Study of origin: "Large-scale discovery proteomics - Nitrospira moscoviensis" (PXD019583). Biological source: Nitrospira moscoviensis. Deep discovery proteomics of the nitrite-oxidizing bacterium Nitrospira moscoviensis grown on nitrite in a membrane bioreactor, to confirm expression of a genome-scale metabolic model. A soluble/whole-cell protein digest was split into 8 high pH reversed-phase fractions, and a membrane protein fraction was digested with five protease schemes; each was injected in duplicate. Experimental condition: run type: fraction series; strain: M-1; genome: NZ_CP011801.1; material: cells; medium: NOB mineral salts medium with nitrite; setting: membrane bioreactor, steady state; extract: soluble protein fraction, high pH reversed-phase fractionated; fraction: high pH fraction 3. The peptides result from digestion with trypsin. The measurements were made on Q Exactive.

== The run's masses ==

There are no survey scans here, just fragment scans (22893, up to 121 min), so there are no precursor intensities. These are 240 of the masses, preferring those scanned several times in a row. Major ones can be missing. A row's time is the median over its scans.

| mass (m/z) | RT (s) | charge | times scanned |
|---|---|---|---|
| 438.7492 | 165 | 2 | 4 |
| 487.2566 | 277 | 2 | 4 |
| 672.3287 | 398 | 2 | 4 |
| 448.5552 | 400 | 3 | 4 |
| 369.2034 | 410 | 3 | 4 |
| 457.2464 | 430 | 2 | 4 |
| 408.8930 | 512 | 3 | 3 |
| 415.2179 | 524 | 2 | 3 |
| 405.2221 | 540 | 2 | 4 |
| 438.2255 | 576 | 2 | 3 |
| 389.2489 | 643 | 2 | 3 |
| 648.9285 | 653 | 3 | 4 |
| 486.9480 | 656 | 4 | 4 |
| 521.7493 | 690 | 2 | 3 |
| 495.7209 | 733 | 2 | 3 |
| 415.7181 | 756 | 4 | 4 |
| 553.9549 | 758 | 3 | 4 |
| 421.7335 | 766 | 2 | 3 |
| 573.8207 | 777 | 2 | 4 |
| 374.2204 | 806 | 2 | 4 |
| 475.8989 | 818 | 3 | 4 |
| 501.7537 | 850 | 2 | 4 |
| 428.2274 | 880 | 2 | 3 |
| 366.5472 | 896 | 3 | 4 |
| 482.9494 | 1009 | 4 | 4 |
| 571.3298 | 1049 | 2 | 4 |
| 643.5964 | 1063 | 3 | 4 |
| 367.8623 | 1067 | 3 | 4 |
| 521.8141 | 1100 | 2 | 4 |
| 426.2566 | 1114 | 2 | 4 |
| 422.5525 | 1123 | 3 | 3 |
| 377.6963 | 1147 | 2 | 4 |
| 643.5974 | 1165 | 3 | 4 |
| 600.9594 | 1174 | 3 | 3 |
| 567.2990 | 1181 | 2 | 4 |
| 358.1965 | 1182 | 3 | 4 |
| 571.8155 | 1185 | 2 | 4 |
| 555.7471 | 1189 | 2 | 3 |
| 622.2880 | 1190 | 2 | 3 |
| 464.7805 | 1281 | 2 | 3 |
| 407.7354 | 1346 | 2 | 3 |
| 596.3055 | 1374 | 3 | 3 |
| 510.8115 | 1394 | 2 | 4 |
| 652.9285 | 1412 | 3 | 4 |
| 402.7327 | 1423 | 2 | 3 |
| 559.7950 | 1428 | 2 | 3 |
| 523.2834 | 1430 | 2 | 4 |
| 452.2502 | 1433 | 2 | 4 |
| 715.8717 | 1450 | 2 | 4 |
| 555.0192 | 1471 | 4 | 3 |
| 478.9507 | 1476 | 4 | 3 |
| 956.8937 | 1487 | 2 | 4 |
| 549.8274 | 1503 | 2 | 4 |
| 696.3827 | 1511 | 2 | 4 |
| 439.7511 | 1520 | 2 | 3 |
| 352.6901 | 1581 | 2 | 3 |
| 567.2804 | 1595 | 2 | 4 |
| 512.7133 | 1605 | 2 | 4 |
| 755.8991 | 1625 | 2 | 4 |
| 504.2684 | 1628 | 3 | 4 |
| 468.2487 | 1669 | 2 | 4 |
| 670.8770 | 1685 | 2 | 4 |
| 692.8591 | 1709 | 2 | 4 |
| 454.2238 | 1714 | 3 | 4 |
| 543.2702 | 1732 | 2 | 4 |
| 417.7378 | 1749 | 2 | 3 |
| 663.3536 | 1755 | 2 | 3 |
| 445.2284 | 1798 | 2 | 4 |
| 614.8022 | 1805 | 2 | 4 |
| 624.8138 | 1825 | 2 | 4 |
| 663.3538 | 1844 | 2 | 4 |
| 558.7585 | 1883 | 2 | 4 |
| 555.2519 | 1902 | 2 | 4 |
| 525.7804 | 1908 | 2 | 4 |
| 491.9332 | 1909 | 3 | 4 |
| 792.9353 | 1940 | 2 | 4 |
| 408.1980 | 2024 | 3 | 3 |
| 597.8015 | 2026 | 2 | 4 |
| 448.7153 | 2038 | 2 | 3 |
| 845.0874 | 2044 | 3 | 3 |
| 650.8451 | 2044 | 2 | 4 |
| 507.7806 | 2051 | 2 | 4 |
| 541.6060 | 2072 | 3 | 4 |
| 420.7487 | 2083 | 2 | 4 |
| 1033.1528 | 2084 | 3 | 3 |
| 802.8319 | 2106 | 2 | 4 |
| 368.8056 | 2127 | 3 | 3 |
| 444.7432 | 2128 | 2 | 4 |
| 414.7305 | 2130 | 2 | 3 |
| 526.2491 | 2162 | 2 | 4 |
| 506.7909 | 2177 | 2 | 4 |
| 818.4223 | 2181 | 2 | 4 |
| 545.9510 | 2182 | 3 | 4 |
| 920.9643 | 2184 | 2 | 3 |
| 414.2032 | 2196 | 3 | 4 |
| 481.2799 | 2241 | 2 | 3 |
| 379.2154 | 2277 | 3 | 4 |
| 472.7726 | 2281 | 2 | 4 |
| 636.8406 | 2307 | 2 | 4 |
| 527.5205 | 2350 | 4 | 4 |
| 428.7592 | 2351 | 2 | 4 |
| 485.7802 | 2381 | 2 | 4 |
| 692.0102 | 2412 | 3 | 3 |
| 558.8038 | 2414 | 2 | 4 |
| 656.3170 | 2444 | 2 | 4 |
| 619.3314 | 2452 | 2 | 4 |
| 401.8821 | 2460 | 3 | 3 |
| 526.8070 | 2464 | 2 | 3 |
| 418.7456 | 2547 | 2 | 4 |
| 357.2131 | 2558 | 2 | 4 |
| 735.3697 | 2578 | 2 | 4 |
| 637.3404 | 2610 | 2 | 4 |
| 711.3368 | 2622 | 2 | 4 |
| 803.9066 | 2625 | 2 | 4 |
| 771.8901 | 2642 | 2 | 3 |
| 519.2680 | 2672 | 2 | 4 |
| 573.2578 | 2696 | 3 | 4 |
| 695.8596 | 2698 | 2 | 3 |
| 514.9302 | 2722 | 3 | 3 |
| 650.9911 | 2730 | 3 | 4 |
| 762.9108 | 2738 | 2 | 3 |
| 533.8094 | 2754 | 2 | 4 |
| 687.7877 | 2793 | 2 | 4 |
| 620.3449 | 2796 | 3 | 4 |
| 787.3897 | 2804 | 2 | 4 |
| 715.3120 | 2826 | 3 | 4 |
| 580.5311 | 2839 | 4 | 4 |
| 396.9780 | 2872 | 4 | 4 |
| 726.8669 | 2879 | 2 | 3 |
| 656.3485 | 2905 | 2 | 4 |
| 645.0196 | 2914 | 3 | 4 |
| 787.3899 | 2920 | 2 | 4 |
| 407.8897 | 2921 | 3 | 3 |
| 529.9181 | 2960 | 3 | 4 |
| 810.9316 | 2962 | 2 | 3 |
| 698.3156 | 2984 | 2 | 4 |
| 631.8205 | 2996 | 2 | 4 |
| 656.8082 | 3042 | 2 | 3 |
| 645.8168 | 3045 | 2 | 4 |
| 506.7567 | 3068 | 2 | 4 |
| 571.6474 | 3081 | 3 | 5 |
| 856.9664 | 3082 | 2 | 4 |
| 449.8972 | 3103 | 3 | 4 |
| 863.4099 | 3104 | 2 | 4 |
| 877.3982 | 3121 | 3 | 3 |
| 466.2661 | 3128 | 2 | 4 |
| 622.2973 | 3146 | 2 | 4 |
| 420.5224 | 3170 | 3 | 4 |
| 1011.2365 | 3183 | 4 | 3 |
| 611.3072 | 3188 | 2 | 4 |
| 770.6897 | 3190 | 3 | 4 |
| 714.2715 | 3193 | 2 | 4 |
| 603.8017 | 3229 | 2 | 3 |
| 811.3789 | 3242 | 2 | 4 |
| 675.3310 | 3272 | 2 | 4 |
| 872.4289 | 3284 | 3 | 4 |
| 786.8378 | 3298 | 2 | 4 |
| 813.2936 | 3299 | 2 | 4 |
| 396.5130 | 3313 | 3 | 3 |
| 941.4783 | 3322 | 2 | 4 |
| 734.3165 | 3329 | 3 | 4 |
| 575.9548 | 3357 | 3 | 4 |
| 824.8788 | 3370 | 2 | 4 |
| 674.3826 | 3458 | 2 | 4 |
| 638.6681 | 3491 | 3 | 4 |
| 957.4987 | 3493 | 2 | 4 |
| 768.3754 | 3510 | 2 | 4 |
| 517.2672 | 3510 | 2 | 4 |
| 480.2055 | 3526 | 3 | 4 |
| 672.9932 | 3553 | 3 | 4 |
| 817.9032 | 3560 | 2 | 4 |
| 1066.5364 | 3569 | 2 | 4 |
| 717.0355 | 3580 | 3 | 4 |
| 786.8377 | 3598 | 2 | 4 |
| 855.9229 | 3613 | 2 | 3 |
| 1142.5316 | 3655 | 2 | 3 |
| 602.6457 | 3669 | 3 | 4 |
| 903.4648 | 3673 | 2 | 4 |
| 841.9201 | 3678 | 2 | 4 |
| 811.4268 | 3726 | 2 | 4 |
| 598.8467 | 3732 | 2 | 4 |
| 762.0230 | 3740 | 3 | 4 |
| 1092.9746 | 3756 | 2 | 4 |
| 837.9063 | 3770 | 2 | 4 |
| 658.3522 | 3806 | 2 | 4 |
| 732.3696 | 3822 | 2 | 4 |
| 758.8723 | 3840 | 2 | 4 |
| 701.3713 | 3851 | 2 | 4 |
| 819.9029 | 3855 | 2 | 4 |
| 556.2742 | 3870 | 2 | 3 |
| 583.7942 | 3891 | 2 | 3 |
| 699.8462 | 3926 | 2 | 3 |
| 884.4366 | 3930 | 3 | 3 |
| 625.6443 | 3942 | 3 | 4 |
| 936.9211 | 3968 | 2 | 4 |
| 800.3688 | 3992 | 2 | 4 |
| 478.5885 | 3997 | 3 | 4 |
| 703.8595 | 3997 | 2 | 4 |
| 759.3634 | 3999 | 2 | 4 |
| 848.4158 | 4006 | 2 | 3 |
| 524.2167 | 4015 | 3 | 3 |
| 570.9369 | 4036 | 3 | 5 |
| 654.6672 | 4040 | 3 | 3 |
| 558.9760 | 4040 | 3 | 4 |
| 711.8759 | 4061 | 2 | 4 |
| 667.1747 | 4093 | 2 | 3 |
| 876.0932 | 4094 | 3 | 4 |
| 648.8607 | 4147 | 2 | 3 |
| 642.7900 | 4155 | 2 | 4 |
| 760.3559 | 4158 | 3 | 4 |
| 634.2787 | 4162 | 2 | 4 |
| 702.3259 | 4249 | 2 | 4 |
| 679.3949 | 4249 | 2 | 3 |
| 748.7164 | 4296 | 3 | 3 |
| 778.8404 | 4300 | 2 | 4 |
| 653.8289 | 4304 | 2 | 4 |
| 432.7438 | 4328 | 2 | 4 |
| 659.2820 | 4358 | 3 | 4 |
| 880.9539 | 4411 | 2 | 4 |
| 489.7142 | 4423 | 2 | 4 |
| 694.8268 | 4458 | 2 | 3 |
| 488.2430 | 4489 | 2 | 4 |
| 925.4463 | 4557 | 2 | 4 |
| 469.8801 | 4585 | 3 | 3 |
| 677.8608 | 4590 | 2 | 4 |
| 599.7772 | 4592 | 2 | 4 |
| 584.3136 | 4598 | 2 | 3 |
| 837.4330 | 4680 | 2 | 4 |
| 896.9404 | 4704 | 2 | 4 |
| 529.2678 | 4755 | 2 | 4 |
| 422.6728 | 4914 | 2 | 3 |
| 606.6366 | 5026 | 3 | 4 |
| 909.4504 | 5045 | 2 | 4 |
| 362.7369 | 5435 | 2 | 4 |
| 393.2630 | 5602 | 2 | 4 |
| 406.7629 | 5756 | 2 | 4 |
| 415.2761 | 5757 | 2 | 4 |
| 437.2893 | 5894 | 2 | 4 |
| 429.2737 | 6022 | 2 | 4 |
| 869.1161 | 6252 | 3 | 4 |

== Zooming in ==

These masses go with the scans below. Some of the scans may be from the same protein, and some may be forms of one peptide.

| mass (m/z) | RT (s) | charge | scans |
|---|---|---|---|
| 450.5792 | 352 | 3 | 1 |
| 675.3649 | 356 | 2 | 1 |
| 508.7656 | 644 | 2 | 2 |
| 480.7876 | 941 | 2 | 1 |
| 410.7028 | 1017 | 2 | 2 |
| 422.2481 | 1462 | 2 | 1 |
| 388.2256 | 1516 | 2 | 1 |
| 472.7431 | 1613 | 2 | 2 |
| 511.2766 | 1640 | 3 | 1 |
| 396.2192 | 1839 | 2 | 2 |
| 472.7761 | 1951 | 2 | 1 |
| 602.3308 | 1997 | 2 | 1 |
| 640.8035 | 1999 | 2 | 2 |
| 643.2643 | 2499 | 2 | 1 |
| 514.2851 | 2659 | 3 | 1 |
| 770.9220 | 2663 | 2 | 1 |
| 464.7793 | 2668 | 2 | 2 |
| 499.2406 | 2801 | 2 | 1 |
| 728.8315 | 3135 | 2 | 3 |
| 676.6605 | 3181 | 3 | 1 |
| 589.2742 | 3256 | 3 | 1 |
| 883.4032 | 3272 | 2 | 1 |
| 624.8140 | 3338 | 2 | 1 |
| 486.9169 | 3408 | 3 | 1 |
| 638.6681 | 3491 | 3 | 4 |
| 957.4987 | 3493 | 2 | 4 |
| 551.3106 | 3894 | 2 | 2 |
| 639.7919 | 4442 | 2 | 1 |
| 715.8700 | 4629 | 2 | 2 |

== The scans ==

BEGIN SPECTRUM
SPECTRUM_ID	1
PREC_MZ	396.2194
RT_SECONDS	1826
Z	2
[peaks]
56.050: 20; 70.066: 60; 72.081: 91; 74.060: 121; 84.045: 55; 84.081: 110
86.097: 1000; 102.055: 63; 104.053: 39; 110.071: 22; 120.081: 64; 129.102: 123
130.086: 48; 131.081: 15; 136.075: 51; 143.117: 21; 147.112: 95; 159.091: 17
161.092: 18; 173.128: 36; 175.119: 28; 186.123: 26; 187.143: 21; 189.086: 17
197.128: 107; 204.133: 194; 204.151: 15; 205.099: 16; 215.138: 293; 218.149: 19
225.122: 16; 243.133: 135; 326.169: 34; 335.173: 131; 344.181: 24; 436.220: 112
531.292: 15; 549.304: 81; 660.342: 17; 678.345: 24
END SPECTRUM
Best hit: LEITMGK [0.99]
From: Uncharacterized protein (NITMOv2_1180, A0A0K2G9G2)
Peak annotations: 86.097 L/I immonium; 215.138 a2; 204.133 y2; 243.133 b2; 335.173 y3; 129.102 y1-H2O; 74.060 T immonium; 436.220 y4; 84.081 K-NH3 immonium; 147.112 y1; 549.304 y5; 102.055 E immonium; 84.045 E-H2O immonium; 130.086 y1-NH3; 104.053 M immonium; 326.169 int(EIT-H2O); 186.123 y2-H2O; 344.181 int(EIT); 678.345 y6; 225.122 b2-H2O; 531.292 y5-H2O

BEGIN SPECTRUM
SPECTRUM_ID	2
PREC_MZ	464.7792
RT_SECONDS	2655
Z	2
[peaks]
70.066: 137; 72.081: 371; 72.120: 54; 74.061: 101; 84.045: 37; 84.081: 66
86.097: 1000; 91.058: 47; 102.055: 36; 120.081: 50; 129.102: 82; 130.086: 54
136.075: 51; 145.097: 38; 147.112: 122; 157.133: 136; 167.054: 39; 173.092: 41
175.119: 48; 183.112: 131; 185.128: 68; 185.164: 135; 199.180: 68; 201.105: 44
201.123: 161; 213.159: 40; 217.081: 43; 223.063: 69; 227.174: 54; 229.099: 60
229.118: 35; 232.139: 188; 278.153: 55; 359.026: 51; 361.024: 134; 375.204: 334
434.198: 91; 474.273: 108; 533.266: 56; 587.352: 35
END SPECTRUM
Best hit: EVIIVPMK [0.99]
From: Uncharacterized protein (NITMOv2_3171, A0A0K2GF33)
Peak annotations: 86.097 L/I immonium; 72.081 V immonium; 375.204 y3; 201.123 a2; 70.066 P immonium; 185.164 int(VI-CO); 147.112 y1; 474.273 y4; 129.102 y1-H2O; 199.180 int(II-CO); 84.081 K-NH3 immonium; 229.099 int(PM); 278.153 y2; 130.086 y1-NH3; 227.174 int(II); 201.105 int(PM-CO); 213.159 int(VI); 84.045 E-H2O immonium; 102.055 a1; 587.352 y5; 229.118 b2

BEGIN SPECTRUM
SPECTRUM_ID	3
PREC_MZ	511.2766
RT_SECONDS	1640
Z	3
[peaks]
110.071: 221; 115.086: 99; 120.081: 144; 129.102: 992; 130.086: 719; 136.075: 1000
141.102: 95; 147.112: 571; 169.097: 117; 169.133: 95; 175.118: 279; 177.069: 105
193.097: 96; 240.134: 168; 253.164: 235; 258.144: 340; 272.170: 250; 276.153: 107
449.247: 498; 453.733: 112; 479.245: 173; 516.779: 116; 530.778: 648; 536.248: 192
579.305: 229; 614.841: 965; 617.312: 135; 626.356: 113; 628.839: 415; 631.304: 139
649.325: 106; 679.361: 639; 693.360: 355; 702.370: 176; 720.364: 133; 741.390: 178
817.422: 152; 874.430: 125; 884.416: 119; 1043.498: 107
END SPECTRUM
Best hit: IRLNEDRYPVEK [0.99]
From: MazG nucleotide pyrophosphohydrolase (NITMOv2_3338, A0A0K2GFK4)
Peak annotations: 136.075 Y immonium; 129.102 y1-H2O; 130.086 y1-NH3; 530.778 b8^2; 147.112 y1; 449.247 b7^2; 628.839 b10^2; 693.360 b11^2; 258.144 y2-H2O; 253.164 b2-NH3; 579.305 b9^2; 741.390 b6; 626.356 b5; 453.733 y7^2; 276.153 y2

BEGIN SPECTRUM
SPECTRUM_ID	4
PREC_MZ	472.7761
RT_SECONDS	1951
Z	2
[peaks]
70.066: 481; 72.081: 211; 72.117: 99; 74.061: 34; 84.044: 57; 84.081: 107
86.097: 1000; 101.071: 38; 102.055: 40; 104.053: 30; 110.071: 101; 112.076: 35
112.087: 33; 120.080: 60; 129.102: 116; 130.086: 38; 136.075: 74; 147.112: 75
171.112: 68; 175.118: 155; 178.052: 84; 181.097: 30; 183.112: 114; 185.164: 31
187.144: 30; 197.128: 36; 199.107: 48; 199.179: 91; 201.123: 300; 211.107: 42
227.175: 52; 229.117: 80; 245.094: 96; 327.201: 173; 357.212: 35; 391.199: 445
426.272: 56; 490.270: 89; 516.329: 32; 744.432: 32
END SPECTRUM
Compared with scan 2, this peptide measures about 15.99 Da heavier. Shared peaks include scan 2's b2 and y1. Shifted by that mass: scan 2's y3 to 391.199, y4 to 490.270.
Best hit: EVIIVPM[Oxidation]K [0.98]
From: Uncharacterized protein (NITMOv2_3171, A0A0K2GF33)
Peak annotations: 86.097 L/I immonium; 70.066 P immonium; 391.199 y3; 201.123 a2; 72.081 V immonium; 327.201 y3-CH4SO; 129.102 y1-H2O; 84.081 K-NH3 immonium; 245.094 int(PM[Oxidation]); 199.179 int(II-CO); 490.270 y4; 229.117 b2; 147.112 y1; 84.044 E-H2O immonium; 426.272 y4-CH4SO; 227.175 int(II); 211.107 b2-H2O; 102.055 a1; 130.086 y1-NH3; 197.128 int(VP); 104.053 M immonium

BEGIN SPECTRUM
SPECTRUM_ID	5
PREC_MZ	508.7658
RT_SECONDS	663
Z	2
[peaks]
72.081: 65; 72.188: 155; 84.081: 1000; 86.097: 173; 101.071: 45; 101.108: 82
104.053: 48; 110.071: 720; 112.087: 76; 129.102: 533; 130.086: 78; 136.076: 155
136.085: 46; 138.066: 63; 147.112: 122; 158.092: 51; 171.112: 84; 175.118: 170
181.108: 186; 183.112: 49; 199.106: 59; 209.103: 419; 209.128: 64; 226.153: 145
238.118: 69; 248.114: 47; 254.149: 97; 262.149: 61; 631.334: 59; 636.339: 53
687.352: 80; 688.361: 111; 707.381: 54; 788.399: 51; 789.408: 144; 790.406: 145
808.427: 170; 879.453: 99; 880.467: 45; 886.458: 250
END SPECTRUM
Best hit: HATAAYIGGR [0.99]
From: Putative Uncharacterized endonuclease (NITMOv2_0775, A0A0K2G8B1)
Peak annotations: 110.071 H immonium; 209.103 b2; 181.108 a2; 86.097 L/I immonium; 808.427 y8; 175.118 y1; 136.076 Y immonium; 112.087 R-NH3 immonium; 707.381 y7; 636.339 y6; 158.092 y1-NH3

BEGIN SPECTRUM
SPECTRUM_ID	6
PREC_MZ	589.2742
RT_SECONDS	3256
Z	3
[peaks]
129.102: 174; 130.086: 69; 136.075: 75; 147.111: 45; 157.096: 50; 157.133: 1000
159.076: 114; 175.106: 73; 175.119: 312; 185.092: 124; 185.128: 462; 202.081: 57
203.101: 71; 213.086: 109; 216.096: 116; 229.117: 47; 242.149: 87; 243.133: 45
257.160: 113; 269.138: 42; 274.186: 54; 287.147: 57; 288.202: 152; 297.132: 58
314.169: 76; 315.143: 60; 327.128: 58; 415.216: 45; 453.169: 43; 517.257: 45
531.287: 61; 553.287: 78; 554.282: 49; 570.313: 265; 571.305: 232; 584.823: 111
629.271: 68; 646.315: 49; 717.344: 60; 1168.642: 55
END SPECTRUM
Best hit: ADHAAYVSSFADAGDLR [0.90]
From: Oxygen sensor histidine kinase NreB (NITMOv2_4037, A0A0K2GHM4)
Peak annotations: 175.119 y1; 288.202 y2; 159.076 a2; 136.075 Y immonium; 629.271 b6; 531.287 y5; 717.344 y7; 315.143 b6^2; 646.315 y6

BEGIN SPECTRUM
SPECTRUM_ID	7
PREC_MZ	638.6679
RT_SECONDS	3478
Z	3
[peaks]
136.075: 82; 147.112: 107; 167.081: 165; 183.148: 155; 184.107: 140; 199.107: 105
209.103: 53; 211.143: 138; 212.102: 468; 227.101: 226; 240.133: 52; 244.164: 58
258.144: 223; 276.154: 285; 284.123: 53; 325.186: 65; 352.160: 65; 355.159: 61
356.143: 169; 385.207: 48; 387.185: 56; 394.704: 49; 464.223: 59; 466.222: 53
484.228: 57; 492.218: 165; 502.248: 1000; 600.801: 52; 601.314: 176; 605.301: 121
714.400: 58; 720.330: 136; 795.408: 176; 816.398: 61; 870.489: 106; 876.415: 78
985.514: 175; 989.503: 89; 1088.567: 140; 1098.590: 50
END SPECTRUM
Best hit: LPNPGEAHIN[Deamidated]GVIVPEEK [0.99]
From: Pyruvate:ferredoxin oxidoreductase delta subunit (PorD) (porD, A0A0K2G8I3)
Peak annotations: 502.248 y4; 212.102 int(PN); 276.154 y2; 227.101 int(PE); 258.144 y2-H2O; 795.408 y15^2; 601.314 y5; 985.514 y9; 356.143 int(PEE); 492.218 int(PGEAH); 183.148 a2; 184.107 int(PN-CO); 211.143 b2; 605.301 int(PGEAHI); 147.112 y1; 870.489 y8; 199.107 int(PE-CO); 325.186 b3; 816.398 b8; 355.159 int(PGEA); 714.400 y6; 387.185 y3-H2O; 209.103 int(AH); 284.123 int(PGE); 600.801 b12^2; 1098.590 y10; 385.207 int(IN[Deamidated]GV)

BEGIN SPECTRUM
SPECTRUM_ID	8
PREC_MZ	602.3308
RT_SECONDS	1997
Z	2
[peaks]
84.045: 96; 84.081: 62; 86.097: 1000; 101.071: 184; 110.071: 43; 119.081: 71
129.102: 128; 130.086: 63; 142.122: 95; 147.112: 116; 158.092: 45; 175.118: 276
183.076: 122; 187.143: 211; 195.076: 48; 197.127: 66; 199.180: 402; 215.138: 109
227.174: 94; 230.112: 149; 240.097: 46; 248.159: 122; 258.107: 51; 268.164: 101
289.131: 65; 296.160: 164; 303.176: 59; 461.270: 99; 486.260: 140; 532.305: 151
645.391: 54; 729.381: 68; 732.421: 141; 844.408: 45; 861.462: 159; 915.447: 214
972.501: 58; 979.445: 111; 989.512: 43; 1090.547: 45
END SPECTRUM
Best hit: ITQESLANVTK [0.99]
From: Oxygen sensor histidine kinase NreB (NITMOv2_4037, A0A0K2GHM4)
Peak annotations: 86.097 L/I immonium; 187.143 a2; 101.071 Q immonium; 861.462 y8; 532.305 y5; 230.112 int(TQ); 732.421 y7; 486.260 y9-H2O^2; 129.102 y1-H2O; 248.159 y2; 147.112 y1; 215.138 b2; 461.270 y4; 84.045 E-H2O immonium; 197.127 b2-H2O; 130.086 y1-NH3; 84.081 K-NH3 immonium; 972.501 y9-NH3; 645.391 y6; 258.107 int(QE); 240.097 int(QE-H2O); 989.512 y9

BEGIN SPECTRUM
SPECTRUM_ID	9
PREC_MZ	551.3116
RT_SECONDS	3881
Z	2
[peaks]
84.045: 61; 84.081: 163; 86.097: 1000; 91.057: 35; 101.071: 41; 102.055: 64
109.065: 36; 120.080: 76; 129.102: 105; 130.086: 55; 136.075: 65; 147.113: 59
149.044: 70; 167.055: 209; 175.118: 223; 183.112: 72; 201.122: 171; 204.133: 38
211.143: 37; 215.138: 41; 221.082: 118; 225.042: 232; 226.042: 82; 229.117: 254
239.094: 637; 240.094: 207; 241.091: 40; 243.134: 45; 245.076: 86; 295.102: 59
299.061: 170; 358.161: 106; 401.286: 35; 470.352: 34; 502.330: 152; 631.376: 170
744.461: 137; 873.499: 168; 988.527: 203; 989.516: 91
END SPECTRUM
Best hit: IDELETLIR [0.99]
From: Putative Tn7-like transposition protein C (NITMOv2_0118, A0A0K2G6J0)
Peak annotations: 86.097 L/I immonium; 229.117 b2; 175.118 y1; 988.527 y8; 201.122 a2; 631.376 y5; 873.499 y7; 502.330 y4; 744.461 y6; 358.161 b3; 245.076 int(DE); 102.055 E immonium; 84.045 E-H2O immonium; 243.134 int(EL); 215.138 int(TL); 401.286 y3

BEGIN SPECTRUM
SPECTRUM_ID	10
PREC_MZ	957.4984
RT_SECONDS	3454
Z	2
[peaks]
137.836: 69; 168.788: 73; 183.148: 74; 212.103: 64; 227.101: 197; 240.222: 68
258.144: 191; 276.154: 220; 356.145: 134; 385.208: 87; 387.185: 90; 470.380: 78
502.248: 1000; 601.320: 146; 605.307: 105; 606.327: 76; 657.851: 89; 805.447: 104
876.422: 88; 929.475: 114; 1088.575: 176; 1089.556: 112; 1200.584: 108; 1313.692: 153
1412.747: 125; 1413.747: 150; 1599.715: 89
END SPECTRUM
The same neutral mass as scan 7, in a different charge state and at about the same time. Recurring here: scan 7's y2, y4 and y5.
Best hit: LPNPGEAHIN[Deamidated]GVIVPEEK [0.80]; alternatively another sequence or form [0.20]
From: Pyruvate:ferredoxin oxidoreductase delta subunit (PorD) (porD, A0A0K2G8I3), if the peptide is right
Peak annotations: 502.248 y4; 276.154 y2; 227.101 int(PE); 258.144 y2-H2O; 1313.692 b13; 1413.747 b14+i; 601.320 y5; 356.145 int(PEE); 1412.747 b14; 929.475 b9; 1200.584 b12; 387.185 y3-H2O; 385.208 int(IN[Deamidated]GV); 183.148 a2; 212.103 int(PN)

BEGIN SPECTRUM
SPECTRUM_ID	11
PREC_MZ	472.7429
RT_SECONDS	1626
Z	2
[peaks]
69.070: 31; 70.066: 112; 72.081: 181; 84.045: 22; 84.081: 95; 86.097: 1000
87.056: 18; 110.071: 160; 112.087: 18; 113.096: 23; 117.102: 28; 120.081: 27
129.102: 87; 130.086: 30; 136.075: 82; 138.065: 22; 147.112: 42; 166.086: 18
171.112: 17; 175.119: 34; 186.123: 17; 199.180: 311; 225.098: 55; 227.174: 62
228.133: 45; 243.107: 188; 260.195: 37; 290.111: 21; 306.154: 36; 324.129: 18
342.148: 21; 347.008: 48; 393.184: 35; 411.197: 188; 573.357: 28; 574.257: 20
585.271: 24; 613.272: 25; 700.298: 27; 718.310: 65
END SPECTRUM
Best hit: ILGSYPAHS [0.99]
From: Bifunctional chorismate mutase/prephenate dehydratase (pheA, A0A0K2G777)
Peak annotations: 86.097 L/I immonium; 199.180 a2; 243.107 y2; 411.197 y4; 110.071 H immonium; 70.066 P immonium; 136.075 Y immonium; 718.310 y7; 227.174 b2; 225.098 y2-H2O; 306.154 int(PAH); 393.184 y4-H2O; 700.298 y7-H2O; 574.257 y5; 171.112 int(LG)

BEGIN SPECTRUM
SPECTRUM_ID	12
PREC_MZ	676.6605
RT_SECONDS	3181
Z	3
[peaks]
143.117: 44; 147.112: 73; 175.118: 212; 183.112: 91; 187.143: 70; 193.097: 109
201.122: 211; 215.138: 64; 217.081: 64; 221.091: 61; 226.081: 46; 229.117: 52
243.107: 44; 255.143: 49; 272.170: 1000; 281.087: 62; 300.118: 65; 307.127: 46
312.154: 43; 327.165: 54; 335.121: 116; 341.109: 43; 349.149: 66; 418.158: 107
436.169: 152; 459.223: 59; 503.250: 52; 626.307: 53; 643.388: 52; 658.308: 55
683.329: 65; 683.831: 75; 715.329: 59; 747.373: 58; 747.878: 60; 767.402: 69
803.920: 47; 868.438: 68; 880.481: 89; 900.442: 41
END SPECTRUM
Best hit: no confident match

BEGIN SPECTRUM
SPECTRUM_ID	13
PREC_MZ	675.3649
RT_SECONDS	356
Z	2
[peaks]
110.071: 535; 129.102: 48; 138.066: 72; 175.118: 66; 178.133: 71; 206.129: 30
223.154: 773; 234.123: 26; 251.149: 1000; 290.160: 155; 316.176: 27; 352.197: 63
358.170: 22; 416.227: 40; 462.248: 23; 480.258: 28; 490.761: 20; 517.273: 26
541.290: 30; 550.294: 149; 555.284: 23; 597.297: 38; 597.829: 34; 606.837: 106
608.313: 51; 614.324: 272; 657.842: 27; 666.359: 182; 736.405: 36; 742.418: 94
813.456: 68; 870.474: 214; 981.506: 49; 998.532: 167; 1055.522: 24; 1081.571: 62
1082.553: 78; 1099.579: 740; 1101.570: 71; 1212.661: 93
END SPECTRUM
Best hit: HLTQGAKPTGPSR [0.99]
From: DNA-directed RNA polymerase subunit omega (rpoZ, A0A0K2GC18)
Peak annotations: 251.149 b2; 223.154 a2; 1099.579 y11; 110.071 H immonium; 614.324 y6; 870.474 y9; 666.359 parent-H2O^2; 998.532 y10; 550.294 y11^2; 606.837 y12^2; 742.418 y7; 1212.661 y12; 1082.553 y11-NH3; 813.456 y8; 175.118 y1; 352.197 b3; 1081.571 y11-H2O; 608.313 b6; 981.506 y10-NH3; 416.227 y4; 597.297 y6-NH3; 736.405 b7; 597.829 y12-H2O^2; 541.290 y11-H2O^2; 480.258 b4; 517.273 y5; 462.248 b4-H2O; 358.170 int(TQGA); 490.761 y10-H2O^2

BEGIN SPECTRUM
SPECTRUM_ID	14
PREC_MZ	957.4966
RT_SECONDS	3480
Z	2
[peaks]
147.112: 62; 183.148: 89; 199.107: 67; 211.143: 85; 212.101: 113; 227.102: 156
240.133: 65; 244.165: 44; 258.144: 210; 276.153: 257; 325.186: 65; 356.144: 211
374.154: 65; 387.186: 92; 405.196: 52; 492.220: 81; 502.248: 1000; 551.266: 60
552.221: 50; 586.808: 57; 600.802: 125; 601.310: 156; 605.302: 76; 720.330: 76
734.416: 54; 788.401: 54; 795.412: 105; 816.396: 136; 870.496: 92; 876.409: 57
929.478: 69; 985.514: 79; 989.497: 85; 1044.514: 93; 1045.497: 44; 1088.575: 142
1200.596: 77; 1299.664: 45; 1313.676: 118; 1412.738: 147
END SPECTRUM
The same neutral mass as scan 7, in a different charge state and at about the same time. The peaks in common include scan 7's b12^2, y1, y2, y4, y5, y8, y9 and y15^2.
Best hit: LPNPGEAHIN[Deamidated]GVIVPEEK [0.99]
From: Pyruvate:ferredoxin oxidoreductase delta subunit (PorD) (porD, A0A0K2G8I3)
Peak annotations: 502.248 y4; 276.153 y2; 356.144 int(PEE); 258.144 y2-H2O; 227.102 int(PE); 601.310 y5; 1412.738 b14; 816.396 b8; 600.802 b12^2; 1313.676 b13; 212.101 int(PN); 795.412 y15^2; 1044.514 b10; 387.186 y3-H2O; 870.496 y8; 183.148 a2; 211.143 b2; 492.220 int(PGEAH); 985.514 y9; 1200.596 b12; 605.302 int(PGEAHI); 929.478 b9; 199.107 int(PE-CO); 325.186 b3; 147.112 y1; 551.266 b11^2; 788.401 a8; 405.196 y3

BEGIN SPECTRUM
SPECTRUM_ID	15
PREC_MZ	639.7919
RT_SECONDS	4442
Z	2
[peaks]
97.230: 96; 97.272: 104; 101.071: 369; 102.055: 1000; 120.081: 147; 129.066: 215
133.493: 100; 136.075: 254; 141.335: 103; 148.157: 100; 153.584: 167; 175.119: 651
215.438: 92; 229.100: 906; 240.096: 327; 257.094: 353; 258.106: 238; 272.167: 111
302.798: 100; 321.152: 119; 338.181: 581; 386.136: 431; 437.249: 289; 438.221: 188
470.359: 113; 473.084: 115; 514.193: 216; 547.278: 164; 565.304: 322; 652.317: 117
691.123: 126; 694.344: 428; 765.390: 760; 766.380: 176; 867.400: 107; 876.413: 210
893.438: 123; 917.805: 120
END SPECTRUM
Best hit: C[Pyro-carbamidomethyl]LEQAEQVYR [0.75]; alternatively another sequence or form [0.25]
From: Putative Phosphoribosyltransferase (NITMOv2_3934, A0A0K2GHH7), if the peptide is right
Peak annotations: 102.055 E immonium; 229.100 a2; 765.390 y6; 175.119 y1; 338.181 y2; 386.136 b3; 694.344 y5; 101.071 Q immonium; 257.094 b2; 240.096 int(EQ-H2O); 565.304 y4; 437.249 y3; 136.075 Y immonium; 258.106 int(EQ); 514.193 b4; 876.413 y7-NH3; 438.221 y7-H2O^2; 893.438 y7; 321.152 y2-NH3

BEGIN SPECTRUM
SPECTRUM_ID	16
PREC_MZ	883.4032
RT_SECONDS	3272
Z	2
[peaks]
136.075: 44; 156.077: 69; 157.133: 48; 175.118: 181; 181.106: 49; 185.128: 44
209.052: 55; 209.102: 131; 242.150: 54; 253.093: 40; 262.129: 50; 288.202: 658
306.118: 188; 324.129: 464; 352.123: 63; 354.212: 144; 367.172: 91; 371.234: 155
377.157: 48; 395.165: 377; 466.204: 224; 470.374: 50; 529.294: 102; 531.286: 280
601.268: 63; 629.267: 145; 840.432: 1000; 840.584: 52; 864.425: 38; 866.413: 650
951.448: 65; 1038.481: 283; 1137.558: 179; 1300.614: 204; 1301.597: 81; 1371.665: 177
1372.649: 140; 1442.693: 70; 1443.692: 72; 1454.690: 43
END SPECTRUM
Same neutral mass as scan 6, in a different charge state and at about the same time. The peaks in common include that scan's b6, y1, y2 and y5.
Best hit: ADHAAYVSSFADAGDLR [0.99]
From: Oxygen sensor histidine kinase NreB (NITMOv2_4037, A0A0K2GHM4)
Peak annotations: 288.202 y2; 324.129 b3; 395.165 b4; 1038.481 y10; 531.286 y5; 466.204 b5; 1300.614 y12; 306.118 b3-H2O; 175.118 y1; 1137.558 y11; 1371.665 y13; 629.267 b6; 209.102 int(HA); 367.172 a4; 1443.692 y14+i; 1442.693 y14; 951.448 y9; 601.268 a6; 181.106 int(HA-CO); 377.157 b4-H2O; 136.075 Y immonium; 253.093 int(DH); 864.425 y8

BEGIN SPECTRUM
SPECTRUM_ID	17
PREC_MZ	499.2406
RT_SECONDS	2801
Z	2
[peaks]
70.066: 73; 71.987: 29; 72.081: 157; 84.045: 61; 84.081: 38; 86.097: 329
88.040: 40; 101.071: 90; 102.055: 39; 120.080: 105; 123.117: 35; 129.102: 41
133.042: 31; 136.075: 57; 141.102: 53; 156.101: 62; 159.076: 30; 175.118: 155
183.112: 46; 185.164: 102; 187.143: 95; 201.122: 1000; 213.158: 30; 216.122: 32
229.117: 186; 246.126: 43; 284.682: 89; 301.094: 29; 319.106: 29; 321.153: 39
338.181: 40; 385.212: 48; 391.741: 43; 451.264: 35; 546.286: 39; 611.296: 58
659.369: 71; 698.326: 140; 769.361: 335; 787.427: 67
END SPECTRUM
Best hit: DIASC[Carbamidomethyl]LYR [0.99]
From: Oxygen sensor histidine kinase NreB (NITMOv2_4037, A0A0K2GHM4)
Peak annotations: 201.122 a2; 769.361 y6; 86.097 L/I immonium; 229.117 b2; 175.118 y1; 698.326 y5; 611.296 y4; 136.075 Y immonium; 338.181 y2; 88.040 a1; 321.153 y2-NH3; 451.264 y3; 133.042 C(cam) immonium; 159.076 int(AS); 319.106 int(ASC[Carbamidomethyl]); 301.094 int(ASC[Carbamidomethyl]-H2O)

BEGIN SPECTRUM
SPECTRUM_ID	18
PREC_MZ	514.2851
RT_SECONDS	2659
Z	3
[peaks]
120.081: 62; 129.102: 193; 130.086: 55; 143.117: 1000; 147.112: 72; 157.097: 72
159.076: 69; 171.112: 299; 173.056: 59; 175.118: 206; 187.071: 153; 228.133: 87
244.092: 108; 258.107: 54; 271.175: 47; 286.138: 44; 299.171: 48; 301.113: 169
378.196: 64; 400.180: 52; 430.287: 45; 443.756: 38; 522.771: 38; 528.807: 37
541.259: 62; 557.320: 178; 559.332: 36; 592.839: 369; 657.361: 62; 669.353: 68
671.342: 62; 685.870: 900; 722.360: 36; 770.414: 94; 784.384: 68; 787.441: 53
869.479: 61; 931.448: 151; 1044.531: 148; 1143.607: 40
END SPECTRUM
Best hit: AVGEAGGLVVEEVRR [0.99]
From: K(+)-insensitive pyrophosphate-energized proton pump (hppA, A0A0K2GGC2)
Peak annotations: 143.117 a2; 685.870 y13^2; 592.839 y11^2; 171.112 b2; 175.118 y1; 557.320 y10^2; 187.071 int(GE); 770.414 y6-NH3; 228.133 b3; 159.076 int(GE-CO); 657.361 y12^2; 671.342 y5-NH3; 869.479 y7-NH3; 258.107 int(GEA); 787.441 y6; 299.171 int(AGGL); 430.287 y3; 286.138 int(VGE); 443.756 y7^2; 528.807 y9^2; 559.332 y4
Likely co-fragmented peptide: VGDQVLFDKYSGSK (3+), giving 147.112 y1; 157.097 b2; 378.196 y4; 400.180 b4; 541.259 y5; 669.353 y6; 784.384 y7; 931.448 y8; 1044.531 y9; 1143.607 y10

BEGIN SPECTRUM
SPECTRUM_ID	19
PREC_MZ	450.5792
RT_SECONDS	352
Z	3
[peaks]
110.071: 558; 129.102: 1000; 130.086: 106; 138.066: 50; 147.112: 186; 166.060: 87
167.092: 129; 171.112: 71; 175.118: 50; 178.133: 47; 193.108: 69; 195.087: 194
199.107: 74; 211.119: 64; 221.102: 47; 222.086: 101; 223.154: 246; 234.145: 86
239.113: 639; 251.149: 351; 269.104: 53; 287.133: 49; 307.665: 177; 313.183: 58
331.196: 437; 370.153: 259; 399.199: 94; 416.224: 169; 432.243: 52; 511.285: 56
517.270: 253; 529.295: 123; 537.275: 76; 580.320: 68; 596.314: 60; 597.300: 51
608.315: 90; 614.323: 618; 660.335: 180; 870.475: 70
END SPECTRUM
Same neutral mass as scan 13, at another charge and at about the same time. The peaks in common include that scan's b2, b6, y1, y4, y5, y6 and y9.
Best hit: HLTQGAKPTGPSR [0.99]
From: DNA-directed RNA polymerase subunit omega (rpoZ, A0A0K2GC18)
Peak annotations: 614.323 y6; 110.071 H immonium; 251.149 b2; 517.270 y5; 223.154 a2; 307.665 y6^2; 416.224 y4; 399.199 y4-NH3; 608.315 b6; 537.275 b5; 199.107 int(PT); 171.112 int(PT-CO); 870.475 y9; 580.320 a6; 596.314 y6-H2O; 597.300 y6-NH3; 175.118 y1; 287.133 int(TQG)

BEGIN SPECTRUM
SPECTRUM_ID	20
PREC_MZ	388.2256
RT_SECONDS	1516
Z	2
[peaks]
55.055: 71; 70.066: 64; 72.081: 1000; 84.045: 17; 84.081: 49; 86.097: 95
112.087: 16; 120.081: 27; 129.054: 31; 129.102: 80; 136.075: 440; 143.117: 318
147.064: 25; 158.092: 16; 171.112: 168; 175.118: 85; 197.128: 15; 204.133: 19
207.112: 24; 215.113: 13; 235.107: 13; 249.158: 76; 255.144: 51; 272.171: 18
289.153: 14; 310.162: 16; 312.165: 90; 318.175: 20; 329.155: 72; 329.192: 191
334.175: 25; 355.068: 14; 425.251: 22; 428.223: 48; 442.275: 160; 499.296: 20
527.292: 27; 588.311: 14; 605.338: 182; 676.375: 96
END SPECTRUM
Best hit: VAYLGPR [0.99]
From: Bifunctional chorismate mutase/prephenate dehydratase (pheA, A0A0K2G777)
Peak annotations: 72.081 V immonium; 136.075 Y immonium; 143.117 a2; 329.192 y3; 605.338 y5; 171.112 b2; 442.275 y4; 676.375 y6; 86.097 L/I immonium; 312.165 y3-NH3; 175.118 y1; 70.066 P immonium; 255.144 y2-NH3; 334.175 b3; 207.112 int(AY-CO); 425.251 y4-NH3; 272.171 y2; 112.087 R-NH3 immonium; 158.092 y1-NH3; 588.311 y5-NH3; 235.107 int(AY)
Likely co-fragmented peptide: RGDVVVAFNGK (3+), giving 204.133 y2; 318.175 y3; 329.155 b3; 428.223 b4; 527.292 b5

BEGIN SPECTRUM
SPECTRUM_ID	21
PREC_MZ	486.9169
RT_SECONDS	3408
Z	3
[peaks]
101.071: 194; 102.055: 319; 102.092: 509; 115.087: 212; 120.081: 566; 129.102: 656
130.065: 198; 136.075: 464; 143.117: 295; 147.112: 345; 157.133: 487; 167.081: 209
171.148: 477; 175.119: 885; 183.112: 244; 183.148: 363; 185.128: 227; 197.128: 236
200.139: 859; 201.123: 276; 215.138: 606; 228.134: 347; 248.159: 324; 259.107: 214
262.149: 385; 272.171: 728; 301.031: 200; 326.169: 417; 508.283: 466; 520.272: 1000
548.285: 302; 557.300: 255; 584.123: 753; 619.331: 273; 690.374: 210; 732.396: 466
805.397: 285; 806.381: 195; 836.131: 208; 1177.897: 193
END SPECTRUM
Best hit: NITDPLDAVGNTTK [0.99]
From: K(+)-insensitive pyrophosphate-energized proton pump (hppA, A0A0K2GGC2)
Peak annotations: 520.272 y5; 200.139 a2; 129.102 y1-H2O; 508.283 y10^2; 326.169 int(DPL); 228.134 b2; 147.112 y1; 248.159 y2; 805.397 y8; 619.331 y6; 690.374 y7

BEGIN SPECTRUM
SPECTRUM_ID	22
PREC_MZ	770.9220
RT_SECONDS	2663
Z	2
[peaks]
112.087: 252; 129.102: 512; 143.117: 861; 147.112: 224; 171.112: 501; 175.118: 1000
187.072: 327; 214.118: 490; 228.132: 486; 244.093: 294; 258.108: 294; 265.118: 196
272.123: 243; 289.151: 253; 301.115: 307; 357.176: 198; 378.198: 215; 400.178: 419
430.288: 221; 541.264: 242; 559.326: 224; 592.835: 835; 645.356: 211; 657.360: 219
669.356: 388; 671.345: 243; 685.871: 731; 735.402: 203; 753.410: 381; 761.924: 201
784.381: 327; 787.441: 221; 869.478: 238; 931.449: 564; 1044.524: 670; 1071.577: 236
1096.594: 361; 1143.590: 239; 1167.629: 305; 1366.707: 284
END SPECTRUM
Same neutral mass as scan 18, at another charge and at about the same time. Shared peaks include that scan's b3, y1, y3, y4, y6, y11^2, y12^2 and y13^2.
Best hit: AVGEAGGLVVEEVRR [0.99]
From: K(+)-insensitive pyrophosphate-energized proton pump (hppA, A0A0K2GGC2)
Peak annotations: 175.118 y1; 143.117 a2; 592.835 y11^2; 685.871 y13^2; 171.112 b2; 228.132 b3; 1096.594 y10-NH3; 187.072 int(GE); 1167.629 y11-NH3; 258.108 int(GEA); 1366.707 b14; 112.087 R-NH3 immonium; 671.345 y5-NH3; 869.478 y7-NH3; 559.326 y4; 430.288 y3; 787.441 y6; 657.360 y12^2; 735.402 y14^2; 761.924 parent-H2O^2; 357.176 b4
Likely co-fragmented peptide: VGDQVLFDKYSGSK (2+), giving 147.112 y1; 272.123 b3; 378.198 y4; 400.178 b4; 669.356 y6; 784.381 y7; 931.449 y8; 1044.524 y9

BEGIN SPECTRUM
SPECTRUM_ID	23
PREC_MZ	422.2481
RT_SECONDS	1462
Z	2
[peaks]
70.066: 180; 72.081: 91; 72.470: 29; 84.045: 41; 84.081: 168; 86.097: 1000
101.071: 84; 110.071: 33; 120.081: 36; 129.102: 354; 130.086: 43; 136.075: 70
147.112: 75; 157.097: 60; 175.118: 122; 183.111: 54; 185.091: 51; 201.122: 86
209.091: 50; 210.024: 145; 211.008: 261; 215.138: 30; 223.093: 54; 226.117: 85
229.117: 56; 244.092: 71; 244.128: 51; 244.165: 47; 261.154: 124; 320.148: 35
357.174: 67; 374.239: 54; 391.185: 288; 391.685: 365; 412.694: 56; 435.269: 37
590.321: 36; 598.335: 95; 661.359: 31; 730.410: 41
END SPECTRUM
Best hit: LDQLLNK [0.99]
From: Uncharacterized protein (NITMOv2_1180, A0A0K2G9G2)
Peak annotations: 86.097 L/I immonium; 129.102 y1-H2O; 84.081 K-NH3 immonium; 261.154 y2; 201.122 a2; 101.071 Q immonium; 147.112 y1; 357.174 b3; 229.117 b2; 374.239 y3; 244.128 y2-NH3; 244.165 y4^2; 130.086 y1-NH3; 84.045 Q-NH3 immonium; 730.410 y6

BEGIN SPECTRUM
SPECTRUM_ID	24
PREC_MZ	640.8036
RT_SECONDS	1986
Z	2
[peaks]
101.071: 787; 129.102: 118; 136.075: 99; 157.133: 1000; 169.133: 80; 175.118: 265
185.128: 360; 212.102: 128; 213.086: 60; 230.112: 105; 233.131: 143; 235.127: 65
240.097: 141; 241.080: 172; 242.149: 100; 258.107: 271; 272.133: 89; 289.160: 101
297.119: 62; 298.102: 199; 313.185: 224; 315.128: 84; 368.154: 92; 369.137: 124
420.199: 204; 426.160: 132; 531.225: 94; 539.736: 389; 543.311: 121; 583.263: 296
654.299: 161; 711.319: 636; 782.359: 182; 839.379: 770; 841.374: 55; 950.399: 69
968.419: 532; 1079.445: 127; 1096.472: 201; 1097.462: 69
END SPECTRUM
Best hit: AIQEGAGAYMNR [0.99]
From: K(+)-insensitive pyrophosphate-energized proton pump (hppA, A0A0K2GGC2)
Peak annotations: 157.133 a2; 101.071 Q immonium; 839.379 y8; 711.319 y6; 968.419 y9; 539.736 y10-H2O^2; 185.128 b2; 583.263 y4; 258.107 int(QE); 175.118 y1; 313.185 b3; 420.199 y3; 1096.472 y10; 782.359 y7; 654.299 y5; 240.097 int(QE-H2O); 1079.445 y10-NH3; 230.112 int(QE-CO); 289.160 y2; 242.149 int(IQ); 136.075 Y immonium; 272.133 y2-NH3; 315.128 int(QEG); 297.119 int(QEG-H2O)

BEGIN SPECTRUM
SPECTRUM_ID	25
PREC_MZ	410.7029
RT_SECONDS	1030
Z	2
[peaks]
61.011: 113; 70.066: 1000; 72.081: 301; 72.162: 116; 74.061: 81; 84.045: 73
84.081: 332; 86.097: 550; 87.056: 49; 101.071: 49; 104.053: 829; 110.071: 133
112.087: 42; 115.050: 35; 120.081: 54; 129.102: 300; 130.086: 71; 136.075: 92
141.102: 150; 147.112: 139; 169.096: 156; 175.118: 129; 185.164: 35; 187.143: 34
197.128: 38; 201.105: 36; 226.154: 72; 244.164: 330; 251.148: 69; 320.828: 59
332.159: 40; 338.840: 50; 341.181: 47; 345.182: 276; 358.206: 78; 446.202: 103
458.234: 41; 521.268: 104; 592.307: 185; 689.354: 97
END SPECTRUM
Best hit: MPAYNPK [0.99]
From: Putative Tn7-like transposition protein C (NITMOv2_0118, A0A0K2G6J0)
Peak annotations: 70.066 P immonium; 104.053 M immonium; 84.081 K-NH3 immonium; 244.164 y2; 129.102 y1-H2O; 345.182 y6^2; 592.307 y5; 169.096 int(PA); 141.102 int(PA-CO); 147.112 y1; 521.268 y4; 446.202 int(PAYN); 689.354 y6; 136.075 Y immonium; 358.206 y3; 226.154 y2-H2O; 130.086 y1-NH3; 87.056 N immonium; 341.181 y3-NH3; 332.159 int(PAY); 201.105 a2

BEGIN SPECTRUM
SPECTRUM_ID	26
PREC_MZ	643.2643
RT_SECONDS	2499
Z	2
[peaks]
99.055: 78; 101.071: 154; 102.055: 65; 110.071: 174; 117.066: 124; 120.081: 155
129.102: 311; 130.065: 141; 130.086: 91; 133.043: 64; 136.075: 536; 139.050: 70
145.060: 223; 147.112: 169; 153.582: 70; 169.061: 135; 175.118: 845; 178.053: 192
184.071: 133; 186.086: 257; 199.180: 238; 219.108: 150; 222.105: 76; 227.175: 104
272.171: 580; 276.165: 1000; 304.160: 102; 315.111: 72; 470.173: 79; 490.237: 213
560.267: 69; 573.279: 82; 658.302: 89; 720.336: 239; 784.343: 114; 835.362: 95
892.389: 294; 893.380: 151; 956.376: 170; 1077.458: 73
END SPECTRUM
Best hit: GSGQGDFM[Oxidation]WER [0.99]
From: Putative Tn7-like transposition protein C (NITMOv2_0118, A0A0K2G6J0)
Peak annotations: 175.118 y1; 892.389 y7-CH4SO; 145.060 b2; 490.237 y3; 120.081 F immonium; 101.071 Q immonium; 184.071 b3-H2O; 117.066 a2; 784.343 y5; 304.160 y2; 573.279 y4-CH4SO; 102.055 E immonium

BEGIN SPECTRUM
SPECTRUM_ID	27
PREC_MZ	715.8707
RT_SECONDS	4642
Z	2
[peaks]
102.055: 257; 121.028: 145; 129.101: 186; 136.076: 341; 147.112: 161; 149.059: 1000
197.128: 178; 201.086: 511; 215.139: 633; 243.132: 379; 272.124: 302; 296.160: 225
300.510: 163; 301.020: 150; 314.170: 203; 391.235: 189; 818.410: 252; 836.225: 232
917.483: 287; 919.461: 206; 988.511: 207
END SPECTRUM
Best hit: ELAEAVDALEAATK [0.90]
From: Uncharacterized protein (NITMOv2_1180, A0A0K2G9G2)
Peak annotations: 215.139 a2; 243.132 b2; 272.124 int(AEA); 917.483 y9; 102.055 a1; 818.410 y8; 296.160 b3-H2O; 988.511 y10; 314.170 b3; 129.101 y1-H2O; 147.112 y1

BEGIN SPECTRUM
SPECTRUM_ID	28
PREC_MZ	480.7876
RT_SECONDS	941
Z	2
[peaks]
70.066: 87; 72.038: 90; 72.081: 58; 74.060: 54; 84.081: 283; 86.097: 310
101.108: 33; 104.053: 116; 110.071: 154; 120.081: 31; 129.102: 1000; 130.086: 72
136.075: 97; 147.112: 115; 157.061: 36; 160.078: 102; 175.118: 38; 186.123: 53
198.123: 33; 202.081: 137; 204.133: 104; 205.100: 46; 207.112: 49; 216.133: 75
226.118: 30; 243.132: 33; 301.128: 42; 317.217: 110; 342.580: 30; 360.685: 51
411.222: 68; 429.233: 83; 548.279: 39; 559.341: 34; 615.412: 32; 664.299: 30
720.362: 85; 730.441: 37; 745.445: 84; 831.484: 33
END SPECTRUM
Best hit: SKSVIEIGK [0.99]
From: Bifunctional chorismate mutase/prephenate dehydratase (pheA, A0A0K2G777)
Peak annotations: 129.102 y1-H2O; 86.097 L/I immonium; 84.081 K-NH3 immonium; 147.112 y1; 317.217 y3; 204.133 y2; 745.445 y7; 429.233 y4-NH3; 216.133 b2; 130.086 y1-NH3; 72.081 V immonium; 186.123 y2-H2O; 559.341 y5; 101.108 K immonium; 198.123 b2-H2O

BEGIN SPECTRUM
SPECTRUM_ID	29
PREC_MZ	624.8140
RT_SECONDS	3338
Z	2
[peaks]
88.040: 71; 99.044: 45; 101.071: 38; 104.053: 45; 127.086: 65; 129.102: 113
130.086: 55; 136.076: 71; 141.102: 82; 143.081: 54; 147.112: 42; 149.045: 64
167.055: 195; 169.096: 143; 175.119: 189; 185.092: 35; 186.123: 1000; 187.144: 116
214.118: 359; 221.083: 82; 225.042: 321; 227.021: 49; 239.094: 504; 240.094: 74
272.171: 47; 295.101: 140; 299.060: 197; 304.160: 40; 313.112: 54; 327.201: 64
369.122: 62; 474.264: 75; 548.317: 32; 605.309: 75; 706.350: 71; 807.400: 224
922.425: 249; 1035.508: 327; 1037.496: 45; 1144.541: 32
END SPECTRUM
Best hit: NVLDTTMGIER [0.99]
From: Uncharacterized protein (NITMOv2_1180, A0A0K2G9G2)
Peak annotations: 186.123 a2; 214.118 b2; 1035.508 y9; 922.425 y8; 807.400 y7; 175.119 y1; 605.309 y5; 474.264 y4; 706.350 y6; 88.040 D immonium; 327.201 b3; 104.053 M immonium; 304.160 y2

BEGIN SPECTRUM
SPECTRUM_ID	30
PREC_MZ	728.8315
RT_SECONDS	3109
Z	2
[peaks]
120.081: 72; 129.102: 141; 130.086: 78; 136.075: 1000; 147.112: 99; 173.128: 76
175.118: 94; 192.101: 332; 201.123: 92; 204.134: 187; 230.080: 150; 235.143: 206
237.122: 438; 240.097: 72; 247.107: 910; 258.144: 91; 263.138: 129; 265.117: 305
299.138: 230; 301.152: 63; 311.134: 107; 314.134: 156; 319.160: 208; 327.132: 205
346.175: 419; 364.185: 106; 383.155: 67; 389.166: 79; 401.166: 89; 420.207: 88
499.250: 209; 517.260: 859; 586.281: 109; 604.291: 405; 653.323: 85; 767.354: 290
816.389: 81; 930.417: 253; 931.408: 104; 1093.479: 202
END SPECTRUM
Best hit: YTVYYYSPTDGK [0.99]
From: DUF3386 family protein (NITMOv2_2388, A0A0K2GCX5)
Peak annotations: 136.075 Y immonium; 247.107 b2-H2O; 517.260 y5; 237.122 a2; 346.175 b3-H2O; 604.291 y6; 265.117 b2; 767.354 y7; 930.417 y8; 299.138 int(YY-CO); 499.250 y5-H2O; 319.160 y3; 235.143 int(VY-CO); 327.132 int(YY); 1093.479 y9; 204.134 y2; 314.134 int(PTD); 129.102 y1-H2O; 263.138 int(VY); 586.281 y6-H2O; 364.185 b3; 147.112 y1; 201.123 int(TV); 401.166 int(SPTD); 420.207 y4; 130.086 y1-NH3; 173.128 int(TV-CO); 301.152 y3-H2O

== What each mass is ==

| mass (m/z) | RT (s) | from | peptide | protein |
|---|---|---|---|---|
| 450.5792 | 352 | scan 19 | HLTQGAKPTGPSR | rpoZ |
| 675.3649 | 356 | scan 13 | HLTQGAKPTGPSR | rpoZ |
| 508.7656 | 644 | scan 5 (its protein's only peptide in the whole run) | HATAAYIGGR | Putative Uncharacterized endonuclease (A0A0K2G8B1) (rests on one peptide) |
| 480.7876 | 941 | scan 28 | SKSVIEIGK | pheA |
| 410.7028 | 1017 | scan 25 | MPAYNPK | Putative Tn7-like transposition protein C (A0A0K2G6J0) |
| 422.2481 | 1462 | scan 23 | LDQLLNK | Uncharacterized protein (A0A0K2G9G2) |
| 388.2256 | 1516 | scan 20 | VAYLGPR | pheA |
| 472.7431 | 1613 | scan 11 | ILGSYPAHS | pheA |
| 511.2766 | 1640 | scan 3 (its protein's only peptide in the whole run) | IRLNEDRYPVEK | MazG nucleotide pyrophosphohydrolase (A0A0K2GFK4) (rests on one peptide) |
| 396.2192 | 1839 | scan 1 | LEITMGK | Uncharacterized protein (A0A0K2G9G2) |
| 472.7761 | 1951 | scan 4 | EVIIVPM[Oxidation]K | Uncharacterized protein (A0A0K2GF33) |
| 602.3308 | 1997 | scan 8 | ITQESLANVTK | Oxygen sensor histidine kinase NreB (A0A0K2GHM4) |
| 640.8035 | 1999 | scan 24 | AIQEGAGAYMNR | hppA |
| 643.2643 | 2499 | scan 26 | GSGQGDFM[Oxidation]WER | Putative Tn7-like transposition protein C (A0A0K2G6J0) |
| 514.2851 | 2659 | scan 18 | AVGEAGGLVVEEVRR | hppA |
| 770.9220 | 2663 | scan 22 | AVGEAGGLVVEEVRR | hppA |
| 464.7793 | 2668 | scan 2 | EVIIVPMK | Uncharacterized protein (A0A0K2GF33) |
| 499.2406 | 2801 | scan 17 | DIASC[Carbamidomethyl]LYR | Oxygen sensor histidine kinase NreB (A0A0K2GHM4) |
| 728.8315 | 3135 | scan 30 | YTVYYYSPTDGK | DUF3386 family protein (A0A0K2GCX5) |
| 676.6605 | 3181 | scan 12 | unlabelled | - |
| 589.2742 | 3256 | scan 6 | ADHAAYVSSFADAGDLR | Oxygen sensor histidine kinase NreB (A0A0K2GHM4) |
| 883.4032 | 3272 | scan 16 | ADHAAYVSSFADAGDLR | Oxygen sensor histidine kinase NreB (A0A0K2GHM4) |
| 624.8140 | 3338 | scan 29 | NVLDTTMGIER | Uncharacterized protein (A0A0K2G9G2) |
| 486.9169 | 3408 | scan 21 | NITDPLDAVGNTTK | hppA |
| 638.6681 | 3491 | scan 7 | LPNPGEAHIN[Deamidated]GVIVPEEK | porD |
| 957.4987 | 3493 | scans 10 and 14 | LPNPGEAHIN[Deamidated]GVIVPEEK | porD |
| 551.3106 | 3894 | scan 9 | IDELETLIR | Putative Tn7-like transposition protein C (A0A0K2G6J0) |
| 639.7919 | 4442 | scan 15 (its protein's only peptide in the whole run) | C[Pyro-carbamidomethyl]LEQAEQVYR (uncertain) | Putative Phosphoribosyltransferase (A0A0K2GHH7), if the peptide is right (rests on one peptide) |
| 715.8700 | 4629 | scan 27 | ELAEAVDALEAATK | Uncharacterized protein (A0A0K2G9G2) |

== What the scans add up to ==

- Scans 1, 23, 27 and 29: 4 peptides of Uncharacterized protein (NITMOv2_1180, A0A0K2G9G2). These scans cover residues 46-56, 89-102, 125-131 and 145-151 of its 151 residues.
- Scans 6, 8, 16 and 17: 3 peptides of Oxygen sensor histidine kinase NreB (NITMOv2_4037, A0A0K2GHM4). These scans cover residues 210-226 and 397-415 of its 504 residues.
- Scans 9, 25 and 26: 3 peptides of Putative Tn7-like transposition protein C (NITMOv2_0118, A0A0K2G6J0). These scans cover residues 54-60, 120-128 and 301-311 of its 530 residues.
- Scans 11, 20 and 28: 3 peptides of Bifunctional chorismate mutase/prephenate dehydratase (pheA, A0A0K2G777). These scans cover residues 27-35, 92-98 and 350-358 of its 358 residues.
- Scans 18, 21, 22 and 24: 3 peptides of K(+)-insensitive pyrophosphate-energized proton pump (hppA, A0A0K2GGC2). These scans cover residues 44-55, 455-468 and 532-546 of its 685 residues.